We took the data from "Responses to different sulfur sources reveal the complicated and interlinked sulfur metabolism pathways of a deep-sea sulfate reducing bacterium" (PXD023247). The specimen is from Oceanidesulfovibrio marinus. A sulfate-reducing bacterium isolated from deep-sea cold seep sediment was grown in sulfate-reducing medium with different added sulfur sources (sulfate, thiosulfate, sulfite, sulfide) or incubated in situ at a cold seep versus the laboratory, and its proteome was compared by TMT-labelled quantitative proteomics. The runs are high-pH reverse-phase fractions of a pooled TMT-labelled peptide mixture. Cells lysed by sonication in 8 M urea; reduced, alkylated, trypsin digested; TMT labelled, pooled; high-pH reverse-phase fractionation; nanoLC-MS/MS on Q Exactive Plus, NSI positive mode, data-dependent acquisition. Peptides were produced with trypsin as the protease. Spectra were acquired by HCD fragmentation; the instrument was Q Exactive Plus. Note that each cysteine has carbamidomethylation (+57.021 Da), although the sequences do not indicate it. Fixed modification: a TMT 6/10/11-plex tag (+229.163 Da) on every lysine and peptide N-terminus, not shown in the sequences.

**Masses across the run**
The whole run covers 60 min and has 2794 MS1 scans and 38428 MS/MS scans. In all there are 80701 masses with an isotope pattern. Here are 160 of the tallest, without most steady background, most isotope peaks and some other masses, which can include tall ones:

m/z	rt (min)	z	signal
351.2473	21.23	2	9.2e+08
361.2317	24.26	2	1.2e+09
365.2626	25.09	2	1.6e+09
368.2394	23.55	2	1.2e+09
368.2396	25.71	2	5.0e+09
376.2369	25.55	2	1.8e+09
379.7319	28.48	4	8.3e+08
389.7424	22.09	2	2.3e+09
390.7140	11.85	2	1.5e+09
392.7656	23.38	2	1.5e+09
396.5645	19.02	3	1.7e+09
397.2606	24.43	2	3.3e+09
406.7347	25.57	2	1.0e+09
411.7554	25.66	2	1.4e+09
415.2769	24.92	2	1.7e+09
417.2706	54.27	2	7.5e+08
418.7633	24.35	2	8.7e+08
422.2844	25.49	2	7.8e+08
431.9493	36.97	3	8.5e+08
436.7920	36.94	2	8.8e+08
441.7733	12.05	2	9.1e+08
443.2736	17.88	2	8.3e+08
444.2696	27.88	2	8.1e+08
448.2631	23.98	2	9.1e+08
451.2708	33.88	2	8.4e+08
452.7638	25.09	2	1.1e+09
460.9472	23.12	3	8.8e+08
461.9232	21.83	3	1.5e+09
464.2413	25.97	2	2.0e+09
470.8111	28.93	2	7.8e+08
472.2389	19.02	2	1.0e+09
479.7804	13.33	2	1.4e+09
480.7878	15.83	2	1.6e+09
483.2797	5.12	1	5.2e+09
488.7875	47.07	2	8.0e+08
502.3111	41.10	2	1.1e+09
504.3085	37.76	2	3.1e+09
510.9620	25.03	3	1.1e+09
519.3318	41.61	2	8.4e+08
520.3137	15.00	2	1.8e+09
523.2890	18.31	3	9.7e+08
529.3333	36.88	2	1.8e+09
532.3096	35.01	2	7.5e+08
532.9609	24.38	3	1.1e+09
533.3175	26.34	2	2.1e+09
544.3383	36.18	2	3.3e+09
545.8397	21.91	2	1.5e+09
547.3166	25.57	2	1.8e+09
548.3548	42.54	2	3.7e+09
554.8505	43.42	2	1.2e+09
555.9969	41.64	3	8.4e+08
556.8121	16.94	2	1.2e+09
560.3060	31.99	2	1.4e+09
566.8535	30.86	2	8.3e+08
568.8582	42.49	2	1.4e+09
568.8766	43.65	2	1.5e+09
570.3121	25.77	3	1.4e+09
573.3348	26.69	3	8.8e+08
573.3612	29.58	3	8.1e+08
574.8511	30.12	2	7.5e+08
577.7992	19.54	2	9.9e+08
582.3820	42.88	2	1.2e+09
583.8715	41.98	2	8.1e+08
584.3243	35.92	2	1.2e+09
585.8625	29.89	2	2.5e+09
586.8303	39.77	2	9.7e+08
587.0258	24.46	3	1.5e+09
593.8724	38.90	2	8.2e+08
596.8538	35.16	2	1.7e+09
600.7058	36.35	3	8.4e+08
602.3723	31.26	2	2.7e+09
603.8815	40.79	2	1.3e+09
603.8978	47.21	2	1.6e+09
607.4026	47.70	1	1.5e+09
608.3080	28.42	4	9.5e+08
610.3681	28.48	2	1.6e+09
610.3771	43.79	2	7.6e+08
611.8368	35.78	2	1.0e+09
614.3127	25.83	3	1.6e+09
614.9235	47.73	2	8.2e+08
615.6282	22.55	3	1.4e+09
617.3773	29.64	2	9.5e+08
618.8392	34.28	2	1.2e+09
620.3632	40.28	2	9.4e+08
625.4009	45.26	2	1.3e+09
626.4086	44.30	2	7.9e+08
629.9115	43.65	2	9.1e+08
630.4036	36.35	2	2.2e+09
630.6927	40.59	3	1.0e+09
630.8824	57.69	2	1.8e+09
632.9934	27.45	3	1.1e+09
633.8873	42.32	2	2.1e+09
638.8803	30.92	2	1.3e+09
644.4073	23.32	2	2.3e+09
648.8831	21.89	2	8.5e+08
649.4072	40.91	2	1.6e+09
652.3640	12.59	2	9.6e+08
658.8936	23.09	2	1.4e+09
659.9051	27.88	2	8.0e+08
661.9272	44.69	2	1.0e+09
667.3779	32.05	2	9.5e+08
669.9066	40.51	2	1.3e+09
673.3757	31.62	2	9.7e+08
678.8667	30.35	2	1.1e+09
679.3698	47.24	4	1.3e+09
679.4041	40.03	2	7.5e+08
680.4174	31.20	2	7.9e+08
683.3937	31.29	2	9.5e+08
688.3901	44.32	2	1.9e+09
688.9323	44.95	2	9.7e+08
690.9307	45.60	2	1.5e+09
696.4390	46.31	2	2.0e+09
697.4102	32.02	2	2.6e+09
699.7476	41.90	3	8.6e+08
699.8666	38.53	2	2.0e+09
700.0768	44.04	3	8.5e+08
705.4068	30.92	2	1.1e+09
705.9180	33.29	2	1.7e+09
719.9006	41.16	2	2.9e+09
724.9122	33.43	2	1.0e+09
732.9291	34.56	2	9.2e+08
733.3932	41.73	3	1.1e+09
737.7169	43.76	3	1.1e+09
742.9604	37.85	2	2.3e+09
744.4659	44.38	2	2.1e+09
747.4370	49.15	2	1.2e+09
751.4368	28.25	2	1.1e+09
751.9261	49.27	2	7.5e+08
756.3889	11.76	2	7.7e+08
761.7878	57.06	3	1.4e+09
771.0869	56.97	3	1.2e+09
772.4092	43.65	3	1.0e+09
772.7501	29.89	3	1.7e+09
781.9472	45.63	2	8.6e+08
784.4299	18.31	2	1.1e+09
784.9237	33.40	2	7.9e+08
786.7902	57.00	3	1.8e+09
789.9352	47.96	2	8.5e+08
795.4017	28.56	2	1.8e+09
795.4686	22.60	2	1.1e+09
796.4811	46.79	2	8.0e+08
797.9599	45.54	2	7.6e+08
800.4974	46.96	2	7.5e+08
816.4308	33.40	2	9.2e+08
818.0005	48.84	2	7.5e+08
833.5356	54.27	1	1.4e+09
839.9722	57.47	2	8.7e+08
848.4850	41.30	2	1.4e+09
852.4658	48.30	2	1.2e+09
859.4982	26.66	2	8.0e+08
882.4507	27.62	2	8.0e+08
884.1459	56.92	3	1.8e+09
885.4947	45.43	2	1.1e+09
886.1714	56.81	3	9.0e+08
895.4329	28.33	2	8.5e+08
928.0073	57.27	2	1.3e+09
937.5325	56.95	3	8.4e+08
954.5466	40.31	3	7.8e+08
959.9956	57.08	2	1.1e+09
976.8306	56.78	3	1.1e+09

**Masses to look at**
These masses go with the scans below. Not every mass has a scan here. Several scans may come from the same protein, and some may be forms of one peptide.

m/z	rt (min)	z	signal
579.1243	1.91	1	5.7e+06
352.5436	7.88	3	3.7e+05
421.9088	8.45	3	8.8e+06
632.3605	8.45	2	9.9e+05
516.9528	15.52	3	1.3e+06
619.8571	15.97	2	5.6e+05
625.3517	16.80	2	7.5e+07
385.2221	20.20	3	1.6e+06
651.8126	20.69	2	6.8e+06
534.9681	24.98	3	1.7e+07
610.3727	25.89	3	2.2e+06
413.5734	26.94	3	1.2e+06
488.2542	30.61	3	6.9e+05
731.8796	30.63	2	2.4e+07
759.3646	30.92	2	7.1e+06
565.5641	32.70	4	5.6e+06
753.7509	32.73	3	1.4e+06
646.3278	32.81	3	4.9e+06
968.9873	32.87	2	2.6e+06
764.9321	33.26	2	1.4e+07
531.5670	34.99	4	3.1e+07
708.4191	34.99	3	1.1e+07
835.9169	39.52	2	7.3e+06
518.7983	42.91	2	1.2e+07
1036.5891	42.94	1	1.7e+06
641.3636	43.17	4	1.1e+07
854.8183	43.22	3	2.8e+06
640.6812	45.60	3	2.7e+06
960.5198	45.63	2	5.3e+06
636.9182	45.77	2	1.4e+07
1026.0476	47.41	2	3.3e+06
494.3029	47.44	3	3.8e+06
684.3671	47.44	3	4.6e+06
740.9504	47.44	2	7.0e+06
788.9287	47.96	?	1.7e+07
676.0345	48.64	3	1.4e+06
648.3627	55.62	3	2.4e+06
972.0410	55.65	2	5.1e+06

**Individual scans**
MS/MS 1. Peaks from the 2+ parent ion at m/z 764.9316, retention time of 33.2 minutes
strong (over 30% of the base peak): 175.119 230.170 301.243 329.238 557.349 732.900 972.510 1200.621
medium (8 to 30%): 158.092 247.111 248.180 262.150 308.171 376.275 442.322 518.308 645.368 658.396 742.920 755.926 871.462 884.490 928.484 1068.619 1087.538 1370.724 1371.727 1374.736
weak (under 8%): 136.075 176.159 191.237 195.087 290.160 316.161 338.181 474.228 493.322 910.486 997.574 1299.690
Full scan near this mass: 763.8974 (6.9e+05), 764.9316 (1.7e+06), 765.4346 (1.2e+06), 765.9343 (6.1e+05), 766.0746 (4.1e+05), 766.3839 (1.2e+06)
Likeliest peptide: VLDTPELAQSAR
Est. probability: 0.99
Protein: DUF2142 domain-containing protein (DQK91_00935, A0A6P1ZKP5)
Peak labels: y1-NH3+ 158.092 | y1+ 175.119 | tag ion 230.170 | a1+ 301.243 | y3-NH3+ 316.161 | b1+ 329.238 | b2+ 442.322 | b3+ 557.349 | y6+ 645.368 | b4+ 658.396 | p-H2O++ 755.926 | y8+ 871.462 | b6+ 884.490 | y9+ 972.510 | b7+ 997.574 | b8+ 1068.619 | y10+ 1087.538 | y11+ 1200.621

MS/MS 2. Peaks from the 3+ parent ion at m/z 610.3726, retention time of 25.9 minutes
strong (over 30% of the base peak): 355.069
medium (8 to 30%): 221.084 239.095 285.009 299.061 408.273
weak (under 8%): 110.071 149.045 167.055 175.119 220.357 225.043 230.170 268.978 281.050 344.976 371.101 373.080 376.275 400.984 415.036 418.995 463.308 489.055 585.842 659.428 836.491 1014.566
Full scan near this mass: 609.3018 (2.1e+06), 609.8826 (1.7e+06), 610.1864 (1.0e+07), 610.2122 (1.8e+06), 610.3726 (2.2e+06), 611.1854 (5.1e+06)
Likeliest peptide: LKDPEEPVSK
Est. probability: 0.90
Protein: DUF72 domain-containing protein (DQK91_03540, A0A6P1ZLC4)
Peak labels: tag ion 230.170 | y1+ 376.275 | b3++ 408.273 | y2+ 463.308 | b6++ 585.842 | y4+ 659.428 | y7+ 1014.566

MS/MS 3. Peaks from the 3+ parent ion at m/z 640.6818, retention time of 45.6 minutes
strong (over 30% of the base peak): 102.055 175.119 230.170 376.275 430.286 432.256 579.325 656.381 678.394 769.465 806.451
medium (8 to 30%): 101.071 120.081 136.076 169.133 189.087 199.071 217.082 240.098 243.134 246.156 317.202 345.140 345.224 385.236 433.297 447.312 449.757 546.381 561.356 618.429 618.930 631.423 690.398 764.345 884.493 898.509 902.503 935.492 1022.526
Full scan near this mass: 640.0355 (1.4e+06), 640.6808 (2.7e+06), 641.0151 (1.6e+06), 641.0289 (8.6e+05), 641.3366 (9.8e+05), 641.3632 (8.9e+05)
Likeliest peptide: SIPELESEQVFSVAR
Est. probability: 0.99
Protein: Sensory/regulatory protein RpfC (DQK91_13645, A0A6P1ZF91)
Peak labels: imm. Q 101.071 | imm. E 102.055 | imm. F 120.081 | y1+ 175.119 | ES-CO internal 189.087 | ES-H2O internal 199.071 | ES internal 217.082 | tag ion 230.170 | EL internal 243.134 | y2+ 246.156 | b1+ 317.202 | SEQ internal 345.140 | y3+ 345.224 | b2+ 430.286 | y4+ 432.256 | y5+ 579.325 | b4+ 656.381 | y6+ 678.394 | b5+ 769.465 | y7+ 806.451 | b6+ 898.509 | y8+ 935.492 | y9+ 1022.526

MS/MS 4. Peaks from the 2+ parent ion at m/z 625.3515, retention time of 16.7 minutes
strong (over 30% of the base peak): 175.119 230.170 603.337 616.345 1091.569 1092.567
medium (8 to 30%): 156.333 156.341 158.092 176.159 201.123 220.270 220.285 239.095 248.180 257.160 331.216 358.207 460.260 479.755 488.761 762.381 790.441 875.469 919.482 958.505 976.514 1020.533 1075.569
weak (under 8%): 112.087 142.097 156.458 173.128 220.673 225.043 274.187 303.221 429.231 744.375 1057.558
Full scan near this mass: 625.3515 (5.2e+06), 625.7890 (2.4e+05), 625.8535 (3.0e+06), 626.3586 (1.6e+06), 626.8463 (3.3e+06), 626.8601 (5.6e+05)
Likeliest peptide: TEGSGTLTVR
Est. probability: 0.99
Protein: ABC transporter ATP-binding protein (DQK91_11135, A0A6P1ZG30)
Peak labels: imm. R-NH3 112.087 | y1-NH3+ 158.092 | TV-CO internal 173.128 | y1+ 175.119 | TV internal 201.123 | tag ion 230.170 | y2-NH3+ 257.160 | y2+ 274.187 | a1+ 303.221 | b1+ 331.216 | y3-NH3+ 358.207 | b2+ 460.260 | p-H2O++ 616.345 | b6-H2O+ 744.375 | b6+ 762.381 | y8+ 790.441 | b7+ 875.469 | y9+ 919.482 | b8-H2O+ 958.505 | b8+ 976.514

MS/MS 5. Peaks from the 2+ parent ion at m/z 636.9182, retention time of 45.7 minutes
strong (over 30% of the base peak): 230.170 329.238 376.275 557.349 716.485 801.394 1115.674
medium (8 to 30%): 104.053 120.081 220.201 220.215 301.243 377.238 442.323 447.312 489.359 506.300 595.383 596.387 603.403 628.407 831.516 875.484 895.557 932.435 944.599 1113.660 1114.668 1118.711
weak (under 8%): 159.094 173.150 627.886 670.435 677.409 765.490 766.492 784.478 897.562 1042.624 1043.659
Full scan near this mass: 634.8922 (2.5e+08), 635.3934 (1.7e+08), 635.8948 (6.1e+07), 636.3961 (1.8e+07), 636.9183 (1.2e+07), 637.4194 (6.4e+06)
Likeliest peptide: VLDINLK
Est. probability: 0.99
Protein: 2-deoxy-D-gluconate 3-dehydrogenase (DQK91_05255, A0A6P1ZK83)
Peak labels: tag ion 230.170 | a1+ 301.243 | b1+ 329.238 | y1+ 376.275 | b2+ 442.323 | y2+ 489.359 | b3+ 557.349 | y3+ 603.403 | p-NH3++ 628.407 | b4+ 670.435 | y4+ 716.485 | b5+ 784.478 | y5+ 831.516 | b6+ 897.562 | y6+ 944.599

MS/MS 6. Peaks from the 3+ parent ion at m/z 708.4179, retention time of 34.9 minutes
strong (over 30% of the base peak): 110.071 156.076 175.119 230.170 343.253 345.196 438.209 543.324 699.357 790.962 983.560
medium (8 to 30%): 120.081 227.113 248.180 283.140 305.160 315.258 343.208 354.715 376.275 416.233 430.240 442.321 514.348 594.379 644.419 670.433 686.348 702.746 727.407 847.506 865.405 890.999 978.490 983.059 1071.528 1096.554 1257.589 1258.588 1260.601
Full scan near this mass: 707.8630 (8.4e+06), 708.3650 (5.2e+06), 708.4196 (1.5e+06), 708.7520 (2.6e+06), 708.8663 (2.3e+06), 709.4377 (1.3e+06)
Likeliest peptide: IVVEKPFGHDLPSAR
Est. probability: 0.99
Protein: Glucose-6-phosphate 1-dehydrogenase (zwf, A0A6P1ZBF2)
Peak labels: imm. H 110.071 | imm. F 120.081 | y1+ 175.119 | tag ion 230.170 | a1+ 315.258 | b1+ 343.253 | y4+ 430.240 | b2+ 442.321 | b5++ 514.348 | y5+ 543.324 | b4+ 670.433 | p-NH3+++ 702.746 | y11++ 727.407 | b10++ 790.962 | b11++ 847.506 | y14++ 890.999 | y10+ 1096.554

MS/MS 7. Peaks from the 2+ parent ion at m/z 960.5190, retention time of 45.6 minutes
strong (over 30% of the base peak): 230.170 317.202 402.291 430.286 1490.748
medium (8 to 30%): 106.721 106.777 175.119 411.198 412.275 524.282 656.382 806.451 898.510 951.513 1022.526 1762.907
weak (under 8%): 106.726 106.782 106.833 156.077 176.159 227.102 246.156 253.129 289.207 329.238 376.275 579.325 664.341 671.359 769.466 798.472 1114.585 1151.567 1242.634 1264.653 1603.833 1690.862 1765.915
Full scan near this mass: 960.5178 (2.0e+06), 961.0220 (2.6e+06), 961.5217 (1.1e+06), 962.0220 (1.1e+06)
Same neutral mass as scan 3, in a different charge state and at about the same time. The peaks in common include scan 3's b4+, b5+, b6+, y1+, y2+, y5+, y7+ and y9+.
Likeliest peptide: SIPELESEQVFSVAR
Est. probability: 0.99
Protein: Sensory/regulatory protein RpfC (DQK91_13645, A0A6P1ZF91)
Peak labels: y1+ 175.119 | PE internal 227.102 | tag ion 230.170 | y2+ 246.156 | a1+ 289.207 | b1+ 317.202 | a2+ 402.291 | b2-H2O+ 412.275 | b2+ 430.286 | y5+ 579.325 | b4+ 656.382 | b5+ 769.466 | y7+ 806.451 | b6+ 898.510 | p-H2O++ 951.513 | y9+ 1022.526 | b8+ 1114.585 | y10+ 1151.567 | b9+ 1242.634 | y11+ 1264.653 | y13+ 1490.748 | y14+ 1603.833

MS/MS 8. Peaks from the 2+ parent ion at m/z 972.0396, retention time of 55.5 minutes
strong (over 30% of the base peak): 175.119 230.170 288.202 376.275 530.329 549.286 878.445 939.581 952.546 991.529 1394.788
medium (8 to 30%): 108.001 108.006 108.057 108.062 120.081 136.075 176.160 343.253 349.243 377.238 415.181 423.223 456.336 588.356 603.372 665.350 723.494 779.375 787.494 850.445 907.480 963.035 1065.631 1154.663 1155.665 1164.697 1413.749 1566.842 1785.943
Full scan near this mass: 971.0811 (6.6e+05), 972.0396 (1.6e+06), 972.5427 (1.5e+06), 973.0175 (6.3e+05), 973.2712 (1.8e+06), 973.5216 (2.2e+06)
Likeliest peptide: FGDTEVIPPIDLEIR
Est. probability: 0.99
Protein: ABC transporter ATP-binding protein (DQK91_11135, A0A6P1ZG30)
Peak labels: imm. F 120.081 | y1+ 175.119 | tag ion 230.170 | y2+ 288.202 | a1+ 349.243 | b1+ 377.238 | PPID internal 423.223 | y4+ 530.329 | b3+ 549.286 | PPIDLE internal 665.350 | b5+ 779.375 | a6+ 850.445 | b6+ 878.445 | y8+ 952.546 | p-H2O++ 963.035 | b7+ 991.529 | y9+ 1065.631 | y10+ 1164.697 | y12+ 1394.788 | b11+ 1413.749 | y14+ 1566.842

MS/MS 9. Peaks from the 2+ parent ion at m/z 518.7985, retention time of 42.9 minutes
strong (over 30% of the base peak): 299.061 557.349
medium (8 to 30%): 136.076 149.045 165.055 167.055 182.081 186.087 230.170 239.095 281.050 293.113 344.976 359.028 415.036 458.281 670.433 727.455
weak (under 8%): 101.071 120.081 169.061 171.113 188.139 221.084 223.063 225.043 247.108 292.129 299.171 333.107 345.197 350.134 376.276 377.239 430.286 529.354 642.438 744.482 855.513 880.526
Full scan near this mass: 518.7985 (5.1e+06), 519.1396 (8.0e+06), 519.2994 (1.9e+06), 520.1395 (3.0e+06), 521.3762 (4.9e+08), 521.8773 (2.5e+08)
Likeliest peptide: DLVLGQY
Est. probability: 0.99
Protein: Glucose-6-phosphate 1-dehydrogenase (zwf, A0A6P1ZBF2)
Peak labels: imm. Q 101.071 | imm. Y 136.076 | y1+ 182.081 | tag ion 230.170 | y2-H2O+ 292.129 | y2-NH3+ 293.113 | LGQ internal 299.171 | b1+ 345.197 | y3-NH3+ 350.134 | a2+ 430.286 | b2+ 458.281 | a3+ 529.354 | b3+ 557.349 | a4+ 642.438 | b4+ 670.433 | b5+ 727.455 | b6+ 855.513

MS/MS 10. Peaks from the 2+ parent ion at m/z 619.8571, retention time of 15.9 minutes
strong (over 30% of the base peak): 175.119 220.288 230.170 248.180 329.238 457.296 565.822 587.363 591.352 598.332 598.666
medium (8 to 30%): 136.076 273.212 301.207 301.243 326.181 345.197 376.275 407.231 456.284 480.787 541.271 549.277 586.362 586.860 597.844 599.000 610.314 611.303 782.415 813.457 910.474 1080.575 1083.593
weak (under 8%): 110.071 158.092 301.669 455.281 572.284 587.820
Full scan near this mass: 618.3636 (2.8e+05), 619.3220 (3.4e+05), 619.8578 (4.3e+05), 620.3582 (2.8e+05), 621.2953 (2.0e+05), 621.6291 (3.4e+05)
Likeliest peptide: VQPPSGTPAR
Est. probability: 0.65
Protein: Glycosyltransferase (E8L03_01190, A0ABX6NAK2), if the peptide is right
Peak labels: y1-NH3+ 158.092 | y1+ 175.119 | tag ion 230.170 | a1+ 301.243 | y3-NH3+ 326.181 | b1+ 329.238 | b2+ 457.296 | y8+ 782.415 | y9+ 910.474

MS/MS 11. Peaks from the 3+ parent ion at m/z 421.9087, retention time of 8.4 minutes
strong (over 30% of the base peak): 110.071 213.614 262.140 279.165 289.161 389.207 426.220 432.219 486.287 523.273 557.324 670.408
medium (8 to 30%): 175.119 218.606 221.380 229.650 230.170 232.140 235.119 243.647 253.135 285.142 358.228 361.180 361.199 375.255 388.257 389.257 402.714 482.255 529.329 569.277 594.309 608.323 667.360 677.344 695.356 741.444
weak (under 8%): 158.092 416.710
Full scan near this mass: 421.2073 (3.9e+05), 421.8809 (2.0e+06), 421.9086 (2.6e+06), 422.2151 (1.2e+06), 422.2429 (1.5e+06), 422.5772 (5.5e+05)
Likeliest peptide: QQALAPHGGR
Est. probability: 0.99
Protein: Aminotransferase class I/II-fold pyridoxal phosphate-dependent enzyme (E8L03_19280, A0ABX6NJU4)
Peak labels: imm. H 110.071 | y1-NH3+ 158.092 | y1+ 175.119 | y4++ 213.614 | tag ion 230.170 | y2+ 232.140 | PH internal 235.119 | y5++ 262.140 | y3+ 289.161 | b1+ 358.228 | y4+ 426.220 | b2+ 486.287 | y5+ 523.273 | a3+ 529.329 | b3+ 557.324 | y6+ 594.309 | b4+ 670.408 | b5+ 741.444

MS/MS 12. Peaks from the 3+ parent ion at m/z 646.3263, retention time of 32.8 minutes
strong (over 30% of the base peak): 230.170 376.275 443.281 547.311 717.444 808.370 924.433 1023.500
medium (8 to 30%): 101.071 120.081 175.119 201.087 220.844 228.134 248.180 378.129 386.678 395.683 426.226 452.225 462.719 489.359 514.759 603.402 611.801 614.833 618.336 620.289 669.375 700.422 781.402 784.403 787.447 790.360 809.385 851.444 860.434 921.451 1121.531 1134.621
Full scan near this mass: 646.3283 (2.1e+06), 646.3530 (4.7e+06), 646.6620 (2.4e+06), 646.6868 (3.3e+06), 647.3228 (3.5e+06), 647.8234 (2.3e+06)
Likeliest peptide: NVPEDSNTPTFAM(ox)LR
Est. probability: 0.90
Protein: Glucose-6-phosphate 1-dehydrogenase (zwf, A0A6P1ZBF2)
Peak labels: imm. F 120.081 | y1+ 175.119 | tag ion 230.170 | y7++ 426.226 | b2+ 443.281 | b4+ 669.375 | b5+ 784.403 | y7-CH4SO+ 787.447 | y7+ 851.444
Probably co-isolated: GAM(ox)DSTIAEVNNLK/3 at m/z 646.35, with y1+ 376.275 | y2+ 489.359 | y3+ 603.402 | b4+ 620.289 | y4+ 717.444 | b6+ 808.370 | b7+ 921.451 | b9+ 1121.531

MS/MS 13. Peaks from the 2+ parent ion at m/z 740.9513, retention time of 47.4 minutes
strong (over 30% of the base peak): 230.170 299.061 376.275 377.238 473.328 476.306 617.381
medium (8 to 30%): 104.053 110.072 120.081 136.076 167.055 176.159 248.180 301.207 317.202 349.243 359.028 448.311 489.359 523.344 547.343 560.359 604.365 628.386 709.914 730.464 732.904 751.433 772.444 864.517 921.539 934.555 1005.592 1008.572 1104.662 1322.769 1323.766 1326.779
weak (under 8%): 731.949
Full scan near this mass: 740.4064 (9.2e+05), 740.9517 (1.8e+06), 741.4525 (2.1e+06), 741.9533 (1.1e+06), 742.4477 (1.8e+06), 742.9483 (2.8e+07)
Likeliest peptide: FVAGFIGSPK
Est. probability: 0.99
Protein: ABC transporter ATP-binding protein (DQK91_11135, A0A6P1ZG30)
Peak labels: imm. F 120.081 | tag ion 230.170 | a1+ 349.243 | y1+ 376.275 | b1+ 377.238 | a2+ 448.311 | y2+ 473.328 | b2+ 476.306 | b3+ 547.343 | y3+ 560.359 | b4+ 604.365 | y4+ 617.381 | y5+ 730.464 | p-H2O++ 731.949 | b5+ 751.433 | b6+ 864.517 | b7+ 921.539 | y7+ 934.555 | y8+ 1005.592 | b8+ 1008.572 | y9+ 1104.662

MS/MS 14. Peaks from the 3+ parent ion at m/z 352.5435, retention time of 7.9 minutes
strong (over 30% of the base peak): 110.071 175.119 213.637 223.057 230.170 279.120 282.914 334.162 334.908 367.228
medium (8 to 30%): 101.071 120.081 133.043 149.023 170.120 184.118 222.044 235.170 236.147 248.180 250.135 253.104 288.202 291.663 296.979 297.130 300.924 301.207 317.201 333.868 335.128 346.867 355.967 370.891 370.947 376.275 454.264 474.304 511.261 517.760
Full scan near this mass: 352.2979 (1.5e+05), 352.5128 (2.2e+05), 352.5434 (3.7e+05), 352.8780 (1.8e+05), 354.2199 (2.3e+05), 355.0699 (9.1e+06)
Likeliest peptide: SHQSVLR
Est. probability: 0.98
Protein: DUF2142 domain-containing protein (DQK91_00935, A0A6P1ZKP5)
Peak labels: imm. Q 101.071 | imm. H 110.071 | y1+ 175.119 | tag ion 230.170 | y2+ 288.202 | b3++ 291.663 | b1+ 317.201 | p-NH3+++ 346.867 | b2+ 454.264 | y4+ 474.304

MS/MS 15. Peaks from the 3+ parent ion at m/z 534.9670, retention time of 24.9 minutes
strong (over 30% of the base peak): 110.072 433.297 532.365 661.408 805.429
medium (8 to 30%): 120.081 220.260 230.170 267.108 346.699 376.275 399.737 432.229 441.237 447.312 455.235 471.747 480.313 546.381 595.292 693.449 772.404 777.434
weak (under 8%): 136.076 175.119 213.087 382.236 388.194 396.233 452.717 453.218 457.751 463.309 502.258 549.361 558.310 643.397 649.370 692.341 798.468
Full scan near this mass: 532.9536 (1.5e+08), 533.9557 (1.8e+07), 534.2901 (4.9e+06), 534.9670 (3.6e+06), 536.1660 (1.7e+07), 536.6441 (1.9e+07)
Likeliest peptide: LHPDVYDASK
Est. probability: 0.75
Protein: Glycosyltransferase (E8L03_01190, A0ABX6NAK2), if the peptide is right
Peak labels: imm. H 110.072 | imm. Y 136.076 | tag ion 230.170 | b4++ 346.699 | y1+ 376.275 | b5++ 396.233 | y2+ 463.309 | b2+ 480.313 | y4+ 649.370

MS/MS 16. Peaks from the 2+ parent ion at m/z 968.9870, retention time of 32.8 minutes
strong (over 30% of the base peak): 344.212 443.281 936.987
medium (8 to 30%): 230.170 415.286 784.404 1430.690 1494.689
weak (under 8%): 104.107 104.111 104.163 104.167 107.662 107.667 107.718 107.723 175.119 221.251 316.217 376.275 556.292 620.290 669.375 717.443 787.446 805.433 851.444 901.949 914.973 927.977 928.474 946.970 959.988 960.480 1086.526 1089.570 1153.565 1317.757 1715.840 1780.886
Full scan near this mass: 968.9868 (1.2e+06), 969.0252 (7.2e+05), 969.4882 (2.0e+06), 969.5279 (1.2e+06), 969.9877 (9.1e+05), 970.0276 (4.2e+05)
Same neutral mass as scan 12, in a different charge state and at about the same time. Shared peaks include that scan's b2+, b4+, b5+, y1+ and y7+.
Likeliest peptide: NVPEDSNTPTFAM(ox)LR
Est. probability: 0.90
Protein: Glucose-6-phosphate 1-dehydrogenase (zwf, A0A6P1ZBF2)
Peak labels: y1+ 175.119 | tag ion 230.170 | a1+ 316.217 | b1+ 344.212 | a2+ 415.286 | b2+ 443.281 | b4+ 669.375 | b5+ 784.404 | y7-CH4SO+ 787.446 | y7+ 851.444 | p-CH4SO++ 936.987 | p-H2O++ 959.988 | p-NH3++ 960.480 | b8+ 1086.526 | y10-CH4SO+ 1089.570 | y10+ 1153.565 | y13-CH4SO+ 1430.690 | y13+ 1494.689

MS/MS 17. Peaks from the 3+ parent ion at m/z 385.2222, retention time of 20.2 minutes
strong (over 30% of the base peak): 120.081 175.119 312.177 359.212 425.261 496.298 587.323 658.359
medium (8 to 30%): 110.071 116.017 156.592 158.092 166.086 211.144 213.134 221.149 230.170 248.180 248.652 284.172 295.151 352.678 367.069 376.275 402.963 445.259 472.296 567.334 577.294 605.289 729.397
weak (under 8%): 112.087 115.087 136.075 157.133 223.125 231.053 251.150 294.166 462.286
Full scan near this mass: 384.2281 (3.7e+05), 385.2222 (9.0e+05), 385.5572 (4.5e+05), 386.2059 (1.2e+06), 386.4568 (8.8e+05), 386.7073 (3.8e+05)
Likeliest peptide: ELDAALHR
Est. probability: 0.99
Protein: Glucose-6-phosphate 1-dehydrogenase (zwf, A0A6P1ZBF2)
Peak labels: imm. H 110.071 | imm. R-NH3 112.087 | y2++ 156.592 | y1-NH3+ 158.092 | y1+ 175.119 | y3++ 213.134 | tag ion 230.170 | y4++ 248.652 | LH internal 251.150 | y5++ 284.172 | y2-H2O+ 294.166 | y2-NH3+ 295.151 | y2+ 312.177 | b1+ 359.212 | y3+ 425.261 | b2+ 472.296 | y4+ 496.298 | y5+ 567.334 | b3+ 587.323 | b4+ 658.359 | b5+ 729.397

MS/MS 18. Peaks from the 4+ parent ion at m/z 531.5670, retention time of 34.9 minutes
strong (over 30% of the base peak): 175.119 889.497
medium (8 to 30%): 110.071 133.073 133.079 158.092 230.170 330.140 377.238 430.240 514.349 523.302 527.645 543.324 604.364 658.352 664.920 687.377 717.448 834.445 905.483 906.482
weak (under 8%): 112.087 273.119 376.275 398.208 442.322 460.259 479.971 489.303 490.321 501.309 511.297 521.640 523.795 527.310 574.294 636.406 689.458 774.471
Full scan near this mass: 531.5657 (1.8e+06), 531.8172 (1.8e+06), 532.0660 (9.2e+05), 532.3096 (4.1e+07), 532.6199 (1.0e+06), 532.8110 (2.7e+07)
Same neutral mass as scan 6, in a different charge state and at about the same time. Recurring here: that scan's b2+, b5++, y1+, y4+ and y5+.
Likeliest peptide: IVVEKPFGHDLPSAR
Est. probability: 0.99
Protein: Glucose-6-phosphate 1-dehydrogenase (zwf, A0A6P1ZBF2)
Peak labels: imm. H 110.071 | imm. R-NH3 112.087 | y1-NH3+ 158.092 | y1+ 175.119 | tag ion 230.170 | y7++ 398.208 | y4+ 430.240 | b2+ 442.322 | b9+++ 489.303 | b5++ 514.349 | p-NH3++++ 527.310 | b10+++ 527.645 | y5+ 543.324 | b7++ 636.406 | y6+ 658.352 | b8++ 664.920

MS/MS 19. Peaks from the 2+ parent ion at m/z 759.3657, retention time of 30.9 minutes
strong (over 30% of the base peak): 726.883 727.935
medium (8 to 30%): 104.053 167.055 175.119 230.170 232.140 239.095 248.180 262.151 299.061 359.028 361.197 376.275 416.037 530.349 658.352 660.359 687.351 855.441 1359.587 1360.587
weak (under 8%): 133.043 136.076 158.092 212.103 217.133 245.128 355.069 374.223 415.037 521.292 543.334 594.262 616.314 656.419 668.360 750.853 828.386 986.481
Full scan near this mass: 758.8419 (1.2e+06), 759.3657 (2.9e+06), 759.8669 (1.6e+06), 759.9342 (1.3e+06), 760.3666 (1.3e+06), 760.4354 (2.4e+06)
Likeliest peptide: GSFFCCQAVGR
Est. probability: 0.90
Protein: 2-deoxy-D-gluconate 3-dehydrogenase (DQK91_05255, A0A6P1ZK83)
Peak labels: imm. C(cam) 133.043 | y1-NH3+ 158.092 | y1+ 175.119 | tag ion 230.170 | y2+ 232.140 | b2+ 374.223 | b3+ 521.292 | b4+ 668.360 | p-NH3++ 750.853 | b5+ 828.386

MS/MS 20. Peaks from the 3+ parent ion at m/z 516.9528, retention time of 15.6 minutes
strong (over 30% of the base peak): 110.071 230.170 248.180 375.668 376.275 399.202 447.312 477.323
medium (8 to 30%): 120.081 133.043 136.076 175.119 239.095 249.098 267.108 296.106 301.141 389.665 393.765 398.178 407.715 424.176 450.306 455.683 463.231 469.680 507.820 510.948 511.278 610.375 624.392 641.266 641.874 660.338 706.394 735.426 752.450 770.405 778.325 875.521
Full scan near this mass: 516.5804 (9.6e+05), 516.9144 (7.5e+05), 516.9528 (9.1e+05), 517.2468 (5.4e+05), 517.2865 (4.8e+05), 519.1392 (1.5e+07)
Likeliest peptide: HESVDQFTK
Est. probability: 0.99
Protein: GatB/YqeY domain-containing protein (E8L03_04380, A0ABX6NC84)
Peak labels: imm. H 110.071 | imm. F 120.081 | tag ion 230.170 | y1+ 376.275 | b5++ 399.202 | b6++ 463.231 | y2+ 477.323 | p-H2O+++ 510.948 | p-NH3+++ 511.278 | y3+ 624.392 | y4-NH3+ 735.426 | y4+ 752.450

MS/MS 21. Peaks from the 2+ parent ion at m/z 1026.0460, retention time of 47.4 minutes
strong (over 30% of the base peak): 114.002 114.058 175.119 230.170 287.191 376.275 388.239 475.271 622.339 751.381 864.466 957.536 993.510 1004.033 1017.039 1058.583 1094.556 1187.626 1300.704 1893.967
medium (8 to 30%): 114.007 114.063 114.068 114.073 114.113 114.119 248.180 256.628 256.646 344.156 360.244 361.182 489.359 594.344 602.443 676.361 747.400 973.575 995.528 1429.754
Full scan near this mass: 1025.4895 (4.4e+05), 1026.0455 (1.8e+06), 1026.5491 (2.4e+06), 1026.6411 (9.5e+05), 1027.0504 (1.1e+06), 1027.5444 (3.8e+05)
Likeliest peptide: GTSFEIETPIATTLGER
Est. probability: 0.99
Protein: Sensory/regulatory protein RpfC (DQK91_13645, A0A6P1ZF91)
Peak labels: y1+ 175.119 | tag ion 230.170 | b1+ 287.191 | y3-NH3+ 344.156 | a2+ 360.244 | y3+ 361.182 | b2+ 388.239 | b3+ 475.271 | a4+ 594.344 | b4+ 622.339 | y6+ 676.361 | y7+ 747.400 | b5+ 751.381 | b6+ 864.466 | y9+ 957.536 | b7+ 993.510 | p-H2O++ 1017.039 | y10+ 1058.583 | b8+ 1094.556 | y11+ 1187.626 | y12+ 1300.704 | y13+ 1429.754

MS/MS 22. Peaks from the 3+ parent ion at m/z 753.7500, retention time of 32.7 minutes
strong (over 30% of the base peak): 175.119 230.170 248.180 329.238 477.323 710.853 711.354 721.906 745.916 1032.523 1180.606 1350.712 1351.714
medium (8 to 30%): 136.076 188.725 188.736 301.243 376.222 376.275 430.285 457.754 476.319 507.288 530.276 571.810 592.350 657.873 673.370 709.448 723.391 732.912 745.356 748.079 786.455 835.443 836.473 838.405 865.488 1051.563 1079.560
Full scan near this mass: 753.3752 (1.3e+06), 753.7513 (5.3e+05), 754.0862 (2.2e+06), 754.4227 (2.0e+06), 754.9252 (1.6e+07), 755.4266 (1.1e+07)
Likeliest peptide: NADSMGIRPEHIFVSK
Est. probability: 0.60
Protein: ABC transporter ATP-binding protein (DQK91_11135, A0A6P1ZG30), if the peptide is right
Peak labels: tag ion 230.170 | y1+ 376.275 | b3+ 530.276 | y4+ 709.448 | b11-NH3++ 710.853 | b11-NH3++ isotope 711.354 | p-NH3+++ 748.079 | y13++ 865.488

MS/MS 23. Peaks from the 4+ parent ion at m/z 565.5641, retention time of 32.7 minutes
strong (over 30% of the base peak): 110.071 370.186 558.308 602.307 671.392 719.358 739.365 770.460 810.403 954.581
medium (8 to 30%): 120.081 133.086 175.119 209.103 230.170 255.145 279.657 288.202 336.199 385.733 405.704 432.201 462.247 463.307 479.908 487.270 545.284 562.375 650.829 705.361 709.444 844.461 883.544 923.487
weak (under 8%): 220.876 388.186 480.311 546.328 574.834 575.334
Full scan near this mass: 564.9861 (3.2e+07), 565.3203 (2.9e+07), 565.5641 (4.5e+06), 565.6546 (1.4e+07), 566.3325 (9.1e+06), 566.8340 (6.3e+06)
Likeliest peptide: NADSMGIRPEHIFVSK
Est. probability: 0.90
Protein: ABC transporter ATP-binding protein (DQK91_11135, A0A6P1ZG30)
Peak labels: imm. H 110.071 | imm. F 120.081 | tag ion 230.170 | y2+ 463.307 | b11+++ 479.908 | y3+ 562.375 | b10++ 650.829 | y9++ 671.392 | y4+ 709.444 | b11++ 719.358

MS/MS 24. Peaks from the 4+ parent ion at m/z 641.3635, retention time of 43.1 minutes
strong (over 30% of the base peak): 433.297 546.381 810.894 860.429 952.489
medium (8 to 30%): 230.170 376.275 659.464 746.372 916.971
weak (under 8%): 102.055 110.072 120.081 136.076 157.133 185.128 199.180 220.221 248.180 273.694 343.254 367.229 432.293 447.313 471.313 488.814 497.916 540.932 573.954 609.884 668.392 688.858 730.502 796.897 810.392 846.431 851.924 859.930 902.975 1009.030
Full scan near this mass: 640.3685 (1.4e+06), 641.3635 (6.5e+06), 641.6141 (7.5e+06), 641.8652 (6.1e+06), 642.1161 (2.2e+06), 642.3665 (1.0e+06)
Likeliest peptide: HVELGREPNDDEVIAILGK
Est. probability: 0.99
Protein: GatB/YqeY domain-containing protein (E8L03_04380, A0ABX6NC84)
Peak labels: imm. E 102.055 | imm. H 110.072 | IA-CO internal 157.133 | IA internal 185.128 | tag ion 230.170 | y3++ 273.694 | b1+ 367.229 | y1+ 376.275 | y2+ 433.297 | b11+++ 497.916 | b12+++ 540.932 | y3+ 546.381 | b13+++ 573.954 | y4+ 659.464 | b10++ 688.858 | y5+ 730.502 | b11++ 746.372 | b12++ 810.894 | b13++ 860.429 | b14++ 916.971 | b15++ 952.489 | b16++ 1009.030

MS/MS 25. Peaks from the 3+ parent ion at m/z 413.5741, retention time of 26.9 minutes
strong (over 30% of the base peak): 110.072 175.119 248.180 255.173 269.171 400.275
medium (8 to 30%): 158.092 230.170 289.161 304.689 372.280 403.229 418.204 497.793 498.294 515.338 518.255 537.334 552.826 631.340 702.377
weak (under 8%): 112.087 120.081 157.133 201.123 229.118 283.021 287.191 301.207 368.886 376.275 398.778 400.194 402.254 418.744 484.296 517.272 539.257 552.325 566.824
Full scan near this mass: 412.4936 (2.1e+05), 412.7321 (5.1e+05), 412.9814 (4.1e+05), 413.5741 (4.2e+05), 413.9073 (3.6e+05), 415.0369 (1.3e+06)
Likeliest peptide: GLHALDLDR
Est. probability: 0.99
Protein: Sensory/regulatory protein RpfC (DQK91_13645, A0A6P1ZF91)
Peak labels: imm. H 110.072 | imm. R-NH3 112.087 | y1-NH3+ 158.092 | y1+ 175.119 | LD-CO internal 201.123 | LD internal 229.118 | tag ion 230.170 | b3++ 269.171 | b1+ 287.191 | b4++ 304.689 | a2+ 372.280 | b2+ 400.275 | y3+ 403.229 | b6++ 418.744 | y4+ 518.255 | b3+ 537.334 | y5+ 631.340 | y6+ 702.377

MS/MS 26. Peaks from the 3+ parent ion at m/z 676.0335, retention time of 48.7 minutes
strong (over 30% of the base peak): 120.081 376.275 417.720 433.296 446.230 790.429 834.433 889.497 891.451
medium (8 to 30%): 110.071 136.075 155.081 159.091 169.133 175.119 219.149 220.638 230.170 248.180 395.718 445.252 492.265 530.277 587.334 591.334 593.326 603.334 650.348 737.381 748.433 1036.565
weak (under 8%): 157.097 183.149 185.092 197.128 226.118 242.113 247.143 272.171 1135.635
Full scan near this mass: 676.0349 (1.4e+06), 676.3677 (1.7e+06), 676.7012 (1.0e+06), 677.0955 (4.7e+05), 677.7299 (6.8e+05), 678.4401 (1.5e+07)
Likeliest peptide: NGEFLVFVGPSGCGK
Est. probability: 0.99
Protein: ABC transporter ATP-binding protein (DQK91_11135, A0A6P1ZG30)
Peak labels: imm. F 120.081 | GP internal 155.081 | VG internal 157.097 | PS internal 185.092 | VF-CO internal 219.149 | tag ion 230.170 | GPS internal 242.113 | VF internal 247.143 | y1+ 376.275 | y6++ 417.720 | y2+ 433.296 | y7++ 446.230 | b3+ 530.277 | y3+ 593.326 | y4+ 650.348 | y5+ 737.381 | b5+ 790.429 | y6+ 834.433 | b6+ 889.497 | y7+ 891.451 | b7+ 1036.565 | b8+ 1135.635

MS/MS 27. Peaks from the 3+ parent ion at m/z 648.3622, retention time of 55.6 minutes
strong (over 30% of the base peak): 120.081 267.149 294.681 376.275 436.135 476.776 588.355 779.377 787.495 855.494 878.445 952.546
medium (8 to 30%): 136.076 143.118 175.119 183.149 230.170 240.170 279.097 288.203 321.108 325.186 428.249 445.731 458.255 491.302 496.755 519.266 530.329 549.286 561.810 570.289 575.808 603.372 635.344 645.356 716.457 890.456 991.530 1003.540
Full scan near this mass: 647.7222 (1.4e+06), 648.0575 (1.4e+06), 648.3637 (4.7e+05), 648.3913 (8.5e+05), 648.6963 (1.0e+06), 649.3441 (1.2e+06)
Same neutral mass as scan 8, in a different charge state and at about the same time. The peaks in common include that scan's b3+, b5+, b6+, b7+, y1+, y2+, y4+ and y8+.
Likeliest peptide: FGDTEVIPPIDLEIR
Est. probability: 0.99
Protein: ABC transporter ATP-binding protein (DQK91_11135, A0A6P1ZG30)
Peak labels: imm. F 120.081 | y1+ 175.119 | tag ion 230.170 | y2+ 288.203 | y7++ 428.249 | y8++ 476.776 | y4+ 530.329 | b3+ 549.286 | y5+ 645.356 | b5+ 779.377 | y7+ 855.494 | b6+ 878.445 | y8+ 952.546 | b7+ 991.530

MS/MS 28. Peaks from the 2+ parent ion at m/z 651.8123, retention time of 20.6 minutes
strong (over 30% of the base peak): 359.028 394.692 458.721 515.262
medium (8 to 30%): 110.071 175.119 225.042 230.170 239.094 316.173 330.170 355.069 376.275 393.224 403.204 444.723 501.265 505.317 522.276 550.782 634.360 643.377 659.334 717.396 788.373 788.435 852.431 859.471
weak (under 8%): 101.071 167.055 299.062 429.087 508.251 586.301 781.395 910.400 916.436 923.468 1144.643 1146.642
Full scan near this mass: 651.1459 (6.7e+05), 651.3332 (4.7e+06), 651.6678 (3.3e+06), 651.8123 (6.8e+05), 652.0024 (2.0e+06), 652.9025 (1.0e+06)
Likeliest peptide: TEYGDDAFR
Est. probability: 0.90
Protein: Glucose-6-phosphate 1-dehydrogenase (zwf, A0A6P1ZBF2)
Peak labels: y1+ 175.119 | tag ion 230.170 | y3+ 393.224 | y4+ 508.251 | b6+ 910.400
Probably co-isolated: EYHEQLAAM(ox)EEK/3 at m/z 651.33, with y1+ 376.275 | y2+ 505.317 | b2+ 522.276 | y3+ 634.360 | b3+ 659.334 | y4+ 781.395 | b4+ 788.373 | y5+ 852.431 | b5+ 916.436 | y6+ 923.468

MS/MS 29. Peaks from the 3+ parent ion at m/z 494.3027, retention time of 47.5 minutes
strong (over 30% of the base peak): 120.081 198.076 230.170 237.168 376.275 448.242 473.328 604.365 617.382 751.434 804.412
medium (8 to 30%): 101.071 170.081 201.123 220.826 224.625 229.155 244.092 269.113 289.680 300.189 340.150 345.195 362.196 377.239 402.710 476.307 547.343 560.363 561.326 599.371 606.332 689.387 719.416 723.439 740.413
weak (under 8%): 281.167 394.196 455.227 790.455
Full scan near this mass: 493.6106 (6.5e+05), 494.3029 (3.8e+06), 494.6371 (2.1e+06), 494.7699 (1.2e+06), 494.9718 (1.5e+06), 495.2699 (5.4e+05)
Same neutral mass as scan 13, at another charge and at about the same time. Shared peaks include scan 13's b2+, b3+, b4+, b5+, y1+, y2+, y3+ and y4+.
Likeliest peptide: FVAGFIGSPK
Est. probability: 0.99
Protein: ABC transporter ATP-binding protein (DQK91_11135, A0A6P1ZG30)
Peak labels: imm. F 120.081 | tag ion 230.170 | y2++ 237.168 | y4-H2O++ 300.189 | y1+ 376.275 | b1+ 377.239 | y2+ 473.328 | b2+ 476.307 | b3+ 547.343 | y3+ 560.363 | y4-H2O+ 599.371 | b4+ 604.365 | y4+ 617.382 | a5+ 723.439 | b5+ 751.434

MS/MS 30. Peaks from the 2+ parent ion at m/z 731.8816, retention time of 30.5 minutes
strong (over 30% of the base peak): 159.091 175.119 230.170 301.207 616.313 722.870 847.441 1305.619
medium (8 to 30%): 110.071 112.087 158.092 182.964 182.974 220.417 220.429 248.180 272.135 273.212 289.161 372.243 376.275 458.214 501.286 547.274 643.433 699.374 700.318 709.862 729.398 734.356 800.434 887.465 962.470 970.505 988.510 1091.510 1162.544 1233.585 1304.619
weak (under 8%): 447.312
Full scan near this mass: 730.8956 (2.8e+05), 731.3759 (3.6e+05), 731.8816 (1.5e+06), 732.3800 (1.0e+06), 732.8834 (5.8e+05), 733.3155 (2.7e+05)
Likeliest peptide: AAEDIASTWGGR
Est. probability: 0.99
Protein: 2-deoxy-D-gluconate 3-dehydrogenase (DQK91_05255, A0A6P1ZK83)
Peak labels: imm. R-NH3 112.087 | y1-NH3+ 158.092 | imm. W 159.091 | y1+ 175.119 | tag ion 230.170 | y3-NH3+ 272.135 | a1+ 273.212 | y3+ 289.161 | b1+ 301.207 | b2+ 372.243 | y4-NH3+ 458.214 | b3+ 501.286 | b4+ 616.313 | p-H2O++ 722.870 | b5+ 729.398 | y7+ 734.356 | b6+ 800.434 | y8+ 847.441 | b7+ 887.465 | y9+ 962.470 | b8-H2O+ 970.505 | b8+ 988.510 | y10+ 1091.510 | y11+ 1162.544

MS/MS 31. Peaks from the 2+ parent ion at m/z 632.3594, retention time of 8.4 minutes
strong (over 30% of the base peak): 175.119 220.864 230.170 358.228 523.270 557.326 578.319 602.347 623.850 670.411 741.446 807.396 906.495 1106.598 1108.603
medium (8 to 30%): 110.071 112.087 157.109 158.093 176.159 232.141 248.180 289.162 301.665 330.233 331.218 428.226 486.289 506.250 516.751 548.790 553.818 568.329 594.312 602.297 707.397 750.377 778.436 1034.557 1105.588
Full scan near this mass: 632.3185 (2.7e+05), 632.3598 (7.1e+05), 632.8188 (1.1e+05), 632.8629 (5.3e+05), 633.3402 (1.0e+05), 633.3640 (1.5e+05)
Same neutral mass as scan 11, at another charge and at about the same time. The peaks in common include that scan's b3+, b4+, b5+, y1+, y2+, y3+, y5+ and y6+.
Likeliest peptide: QQALAPHGGR
Est. probability: 0.99
Protein: Aminotransferase class I/II-fold pyridoxal phosphate-dependent enzyme (E8L03_19280, A0ABX6NJU4)
Peak labels: imm. H 110.071 | imm. R-NH3 112.087 | y1-H2O+ 157.109 | y1-NH3+ 158.093 | y1+ 175.119 | tag ion 230.170 | y2+ 232.141 | y3+ 289.162 | a1+ 330.233 | b1+ 358.228 | b2+ 486.289 | y5-NH3+ 506.250 | y5+ 523.270 | b3+ 557.326 | y6+ 594.312 | p-NH3++ 623.850 | b4+ 670.411 | y7+ 707.397 | b5+ 741.446 | y8+ 778.436 | y9+ 906.495

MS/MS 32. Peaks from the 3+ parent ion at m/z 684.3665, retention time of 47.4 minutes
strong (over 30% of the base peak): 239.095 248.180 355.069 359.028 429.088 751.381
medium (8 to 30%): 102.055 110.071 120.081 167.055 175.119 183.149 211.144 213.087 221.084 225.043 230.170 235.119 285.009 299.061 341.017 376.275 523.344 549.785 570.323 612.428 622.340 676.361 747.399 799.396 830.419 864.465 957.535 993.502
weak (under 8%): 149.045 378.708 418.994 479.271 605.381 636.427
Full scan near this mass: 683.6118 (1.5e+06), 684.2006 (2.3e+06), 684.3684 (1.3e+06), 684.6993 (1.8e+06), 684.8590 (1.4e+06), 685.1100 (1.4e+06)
Same neutral mass as scan 21, at another charge and at about the same time. The peaks in common include that scan's b4+, b5+, b6+, b7+, y1+, y6+, y7+ and y9+.
Likeliest peptide: GTSFEIETPIATTLGER
Est. probability: 0.99
Protein: Sensory/regulatory protein RpfC (DQK91_13645, A0A6P1ZF91)
Peak labels: imm. E 102.055 | imm. F 120.081 | y1+ 175.119 | tag ion 230.170 | y9++ 479.271 | b4+ 622.340 | y6+ 676.361 | y7+ 747.399 | b5+ 751.381 | b6+ 864.465 | y9+ 957.535 | b7+ 993.502

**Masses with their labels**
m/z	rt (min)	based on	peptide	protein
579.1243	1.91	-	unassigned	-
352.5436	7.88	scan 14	SHQSVLR	DUF2142 domain-containing protein (A0A6P1ZKP5)
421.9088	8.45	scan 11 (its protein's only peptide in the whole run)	QQALAPHGGR	Aminotransferase class I/II-fold pyridoxal phosphate-dependent enzyme (A0ABX6NJU4) (rests on one peptide)
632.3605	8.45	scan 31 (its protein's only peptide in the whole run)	QQALAPHGGR	Aminotransferase class I/II-fold pyridoxal phosphate-dependent enzyme (A0ABX6NJU4) (rests on one peptide)
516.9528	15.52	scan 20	HESVDQFTK	GatB/YqeY domain-containing protein (A0ABX6NC84)
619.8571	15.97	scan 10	VQPPSGTPAR (uncertain)	Glycosyltransferase (A0ABX6NAK2), if the peptide is right
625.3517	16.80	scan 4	TEGSGTLTVR	ABC transporter ATP-binding protein (A0A6P1ZG30)
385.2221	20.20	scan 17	ELDAALHR	zwf
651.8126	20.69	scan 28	TEYGDDAFR	zwf
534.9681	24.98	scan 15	LHPDVYDASK (uncertain)	Glycosyltransferase (A0ABX6NAK2), if the peptide is right
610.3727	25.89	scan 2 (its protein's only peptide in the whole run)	LKDPEEPVSK	DUF72 domain-containing protein (A0A6P1ZLC4) (rests on one peptide)
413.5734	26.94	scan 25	GLHALDLDR	Sensory/regulatory protein RpfC (A0A6P1ZF91)
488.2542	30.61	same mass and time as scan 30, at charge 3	AAEDIASTWGGR	2-deoxy-D-gluconate 3-dehydrogenase (A0A6P1ZK83)
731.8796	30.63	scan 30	AAEDIASTWGGR	2-deoxy-D-gluconate 3-dehydrogenase (A0A6P1ZK83)
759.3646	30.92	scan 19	GSFFCCQAVGR	2-deoxy-D-gluconate 3-dehydrogenase (A0A6P1ZK83)
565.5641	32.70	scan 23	NADSMGIRPEHIFVSK	ABC transporter ATP-binding protein (A0A6P1ZG30)
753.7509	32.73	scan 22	NADSMGIRPEHIFVSK (uncertain)	ABC transporter ATP-binding protein (A0A6P1ZG30), if the peptide is right
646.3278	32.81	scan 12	NVPEDSNTPTFAM(ox)LR	zwf
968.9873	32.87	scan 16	NVPEDSNTPTFAM(ox)LR	zwf
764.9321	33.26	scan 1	VLDTPELAQSAR	DUF2142 domain-containing protein (A0A6P1ZKP5)
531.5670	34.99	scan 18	IVVEKPFGHDLPSAR	zwf
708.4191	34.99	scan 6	IVVEKPFGHDLPSAR	zwf
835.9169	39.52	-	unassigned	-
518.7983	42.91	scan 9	DLVLGQY	zwf
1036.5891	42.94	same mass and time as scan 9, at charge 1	DLVLGQY	zwf
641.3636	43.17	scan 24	HVELGREPNDDEVIAILGK	GatB/YqeY domain-containing protein (A0ABX6NC84)
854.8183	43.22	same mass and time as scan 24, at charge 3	HVELGREPNDDEVIAILGK	GatB/YqeY domain-containing protein (A0ABX6NC84)
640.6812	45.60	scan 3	SIPELESEQVFSVAR	Sensory/regulatory protein RpfC (A0A6P1ZF91)
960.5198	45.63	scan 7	SIPELESEQVFSVAR	Sensory/regulatory protein RpfC (A0A6P1ZF91)
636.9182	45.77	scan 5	VLDINLK	2-deoxy-D-gluconate 3-dehydrogenase (A0A6P1ZK83)
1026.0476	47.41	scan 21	GTSFEIETPIATTLGER	Sensory/regulatory protein RpfC (A0A6P1ZF91)
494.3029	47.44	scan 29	FVAGFIGSPK	ABC transporter ATP-binding protein (A0A6P1ZG30)
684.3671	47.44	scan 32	GTSFEIETPIATTLGER	Sensory/regulatory protein RpfC (A0A6P1ZF91)
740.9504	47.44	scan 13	FVAGFIGSPK	ABC transporter ATP-binding protein (A0A6P1ZG30)
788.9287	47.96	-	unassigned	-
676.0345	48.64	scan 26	NGEFLVFVGPSGCGK	ABC transporter ATP-binding protein (A0A6P1ZG30)
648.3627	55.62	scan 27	FGDTEVIPPIDLEIR	ABC transporter ATP-binding protein (A0A6P1ZG30)
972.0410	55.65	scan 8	FGDTEVIPPIDLEIR	ABC transporter ATP-binding protein (A0A6P1ZG30)

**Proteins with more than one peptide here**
- Scans 1 and 14: 2 peptides of DUF2142 domain-containing protein (DQK91_00935, A0A6P1ZKP5). These scans cover residues 118-124 and 283-294 of its 921 residues.
- Scans 3, 7, 21, 25 and 32: 3 peptides of Sensory/regulatory protein RpfC (DQK91_13645, A0A6P1ZF91). These scans cover residues 592-600, 681-697 and 822-836 of its 1236 residues.
- Scans 4, 8, 13, 23, 26, 27 and 29: 5 peptides of ABC transporter ATP-binding protein (DQK91_11135, A0A6P1ZG30). These scans cover residues 13-42, 229-238, 251-266 and 291-300 of its 333 residues. Scan 22 may belong here too.
- Scans 5, 19 and 30: 3 peptides of 2-deoxy-D-gluconate 3-dehydrogenase (DQK91_05255, A0A6P1ZK83). These scans cover residues 56-67 and 121-138 of its 261 residues.
- Scans 6, 9, 12, 16, 17, 18 and 28: 5 peptides of Glucose-6-phosphate 1-dehydrogenase (zwf, A0A6P1ZBF2). These scans cover residues 71-79, 177-199, 316-322 and 340-354 of its 527 residues.
- Scans 20 and 24: 2 peptides of GatB/YqeY domain-containing protein (E8L03_04380, A0ABX6NC84). These scans cover residues 37-55 and 61-69 of its 148 residues.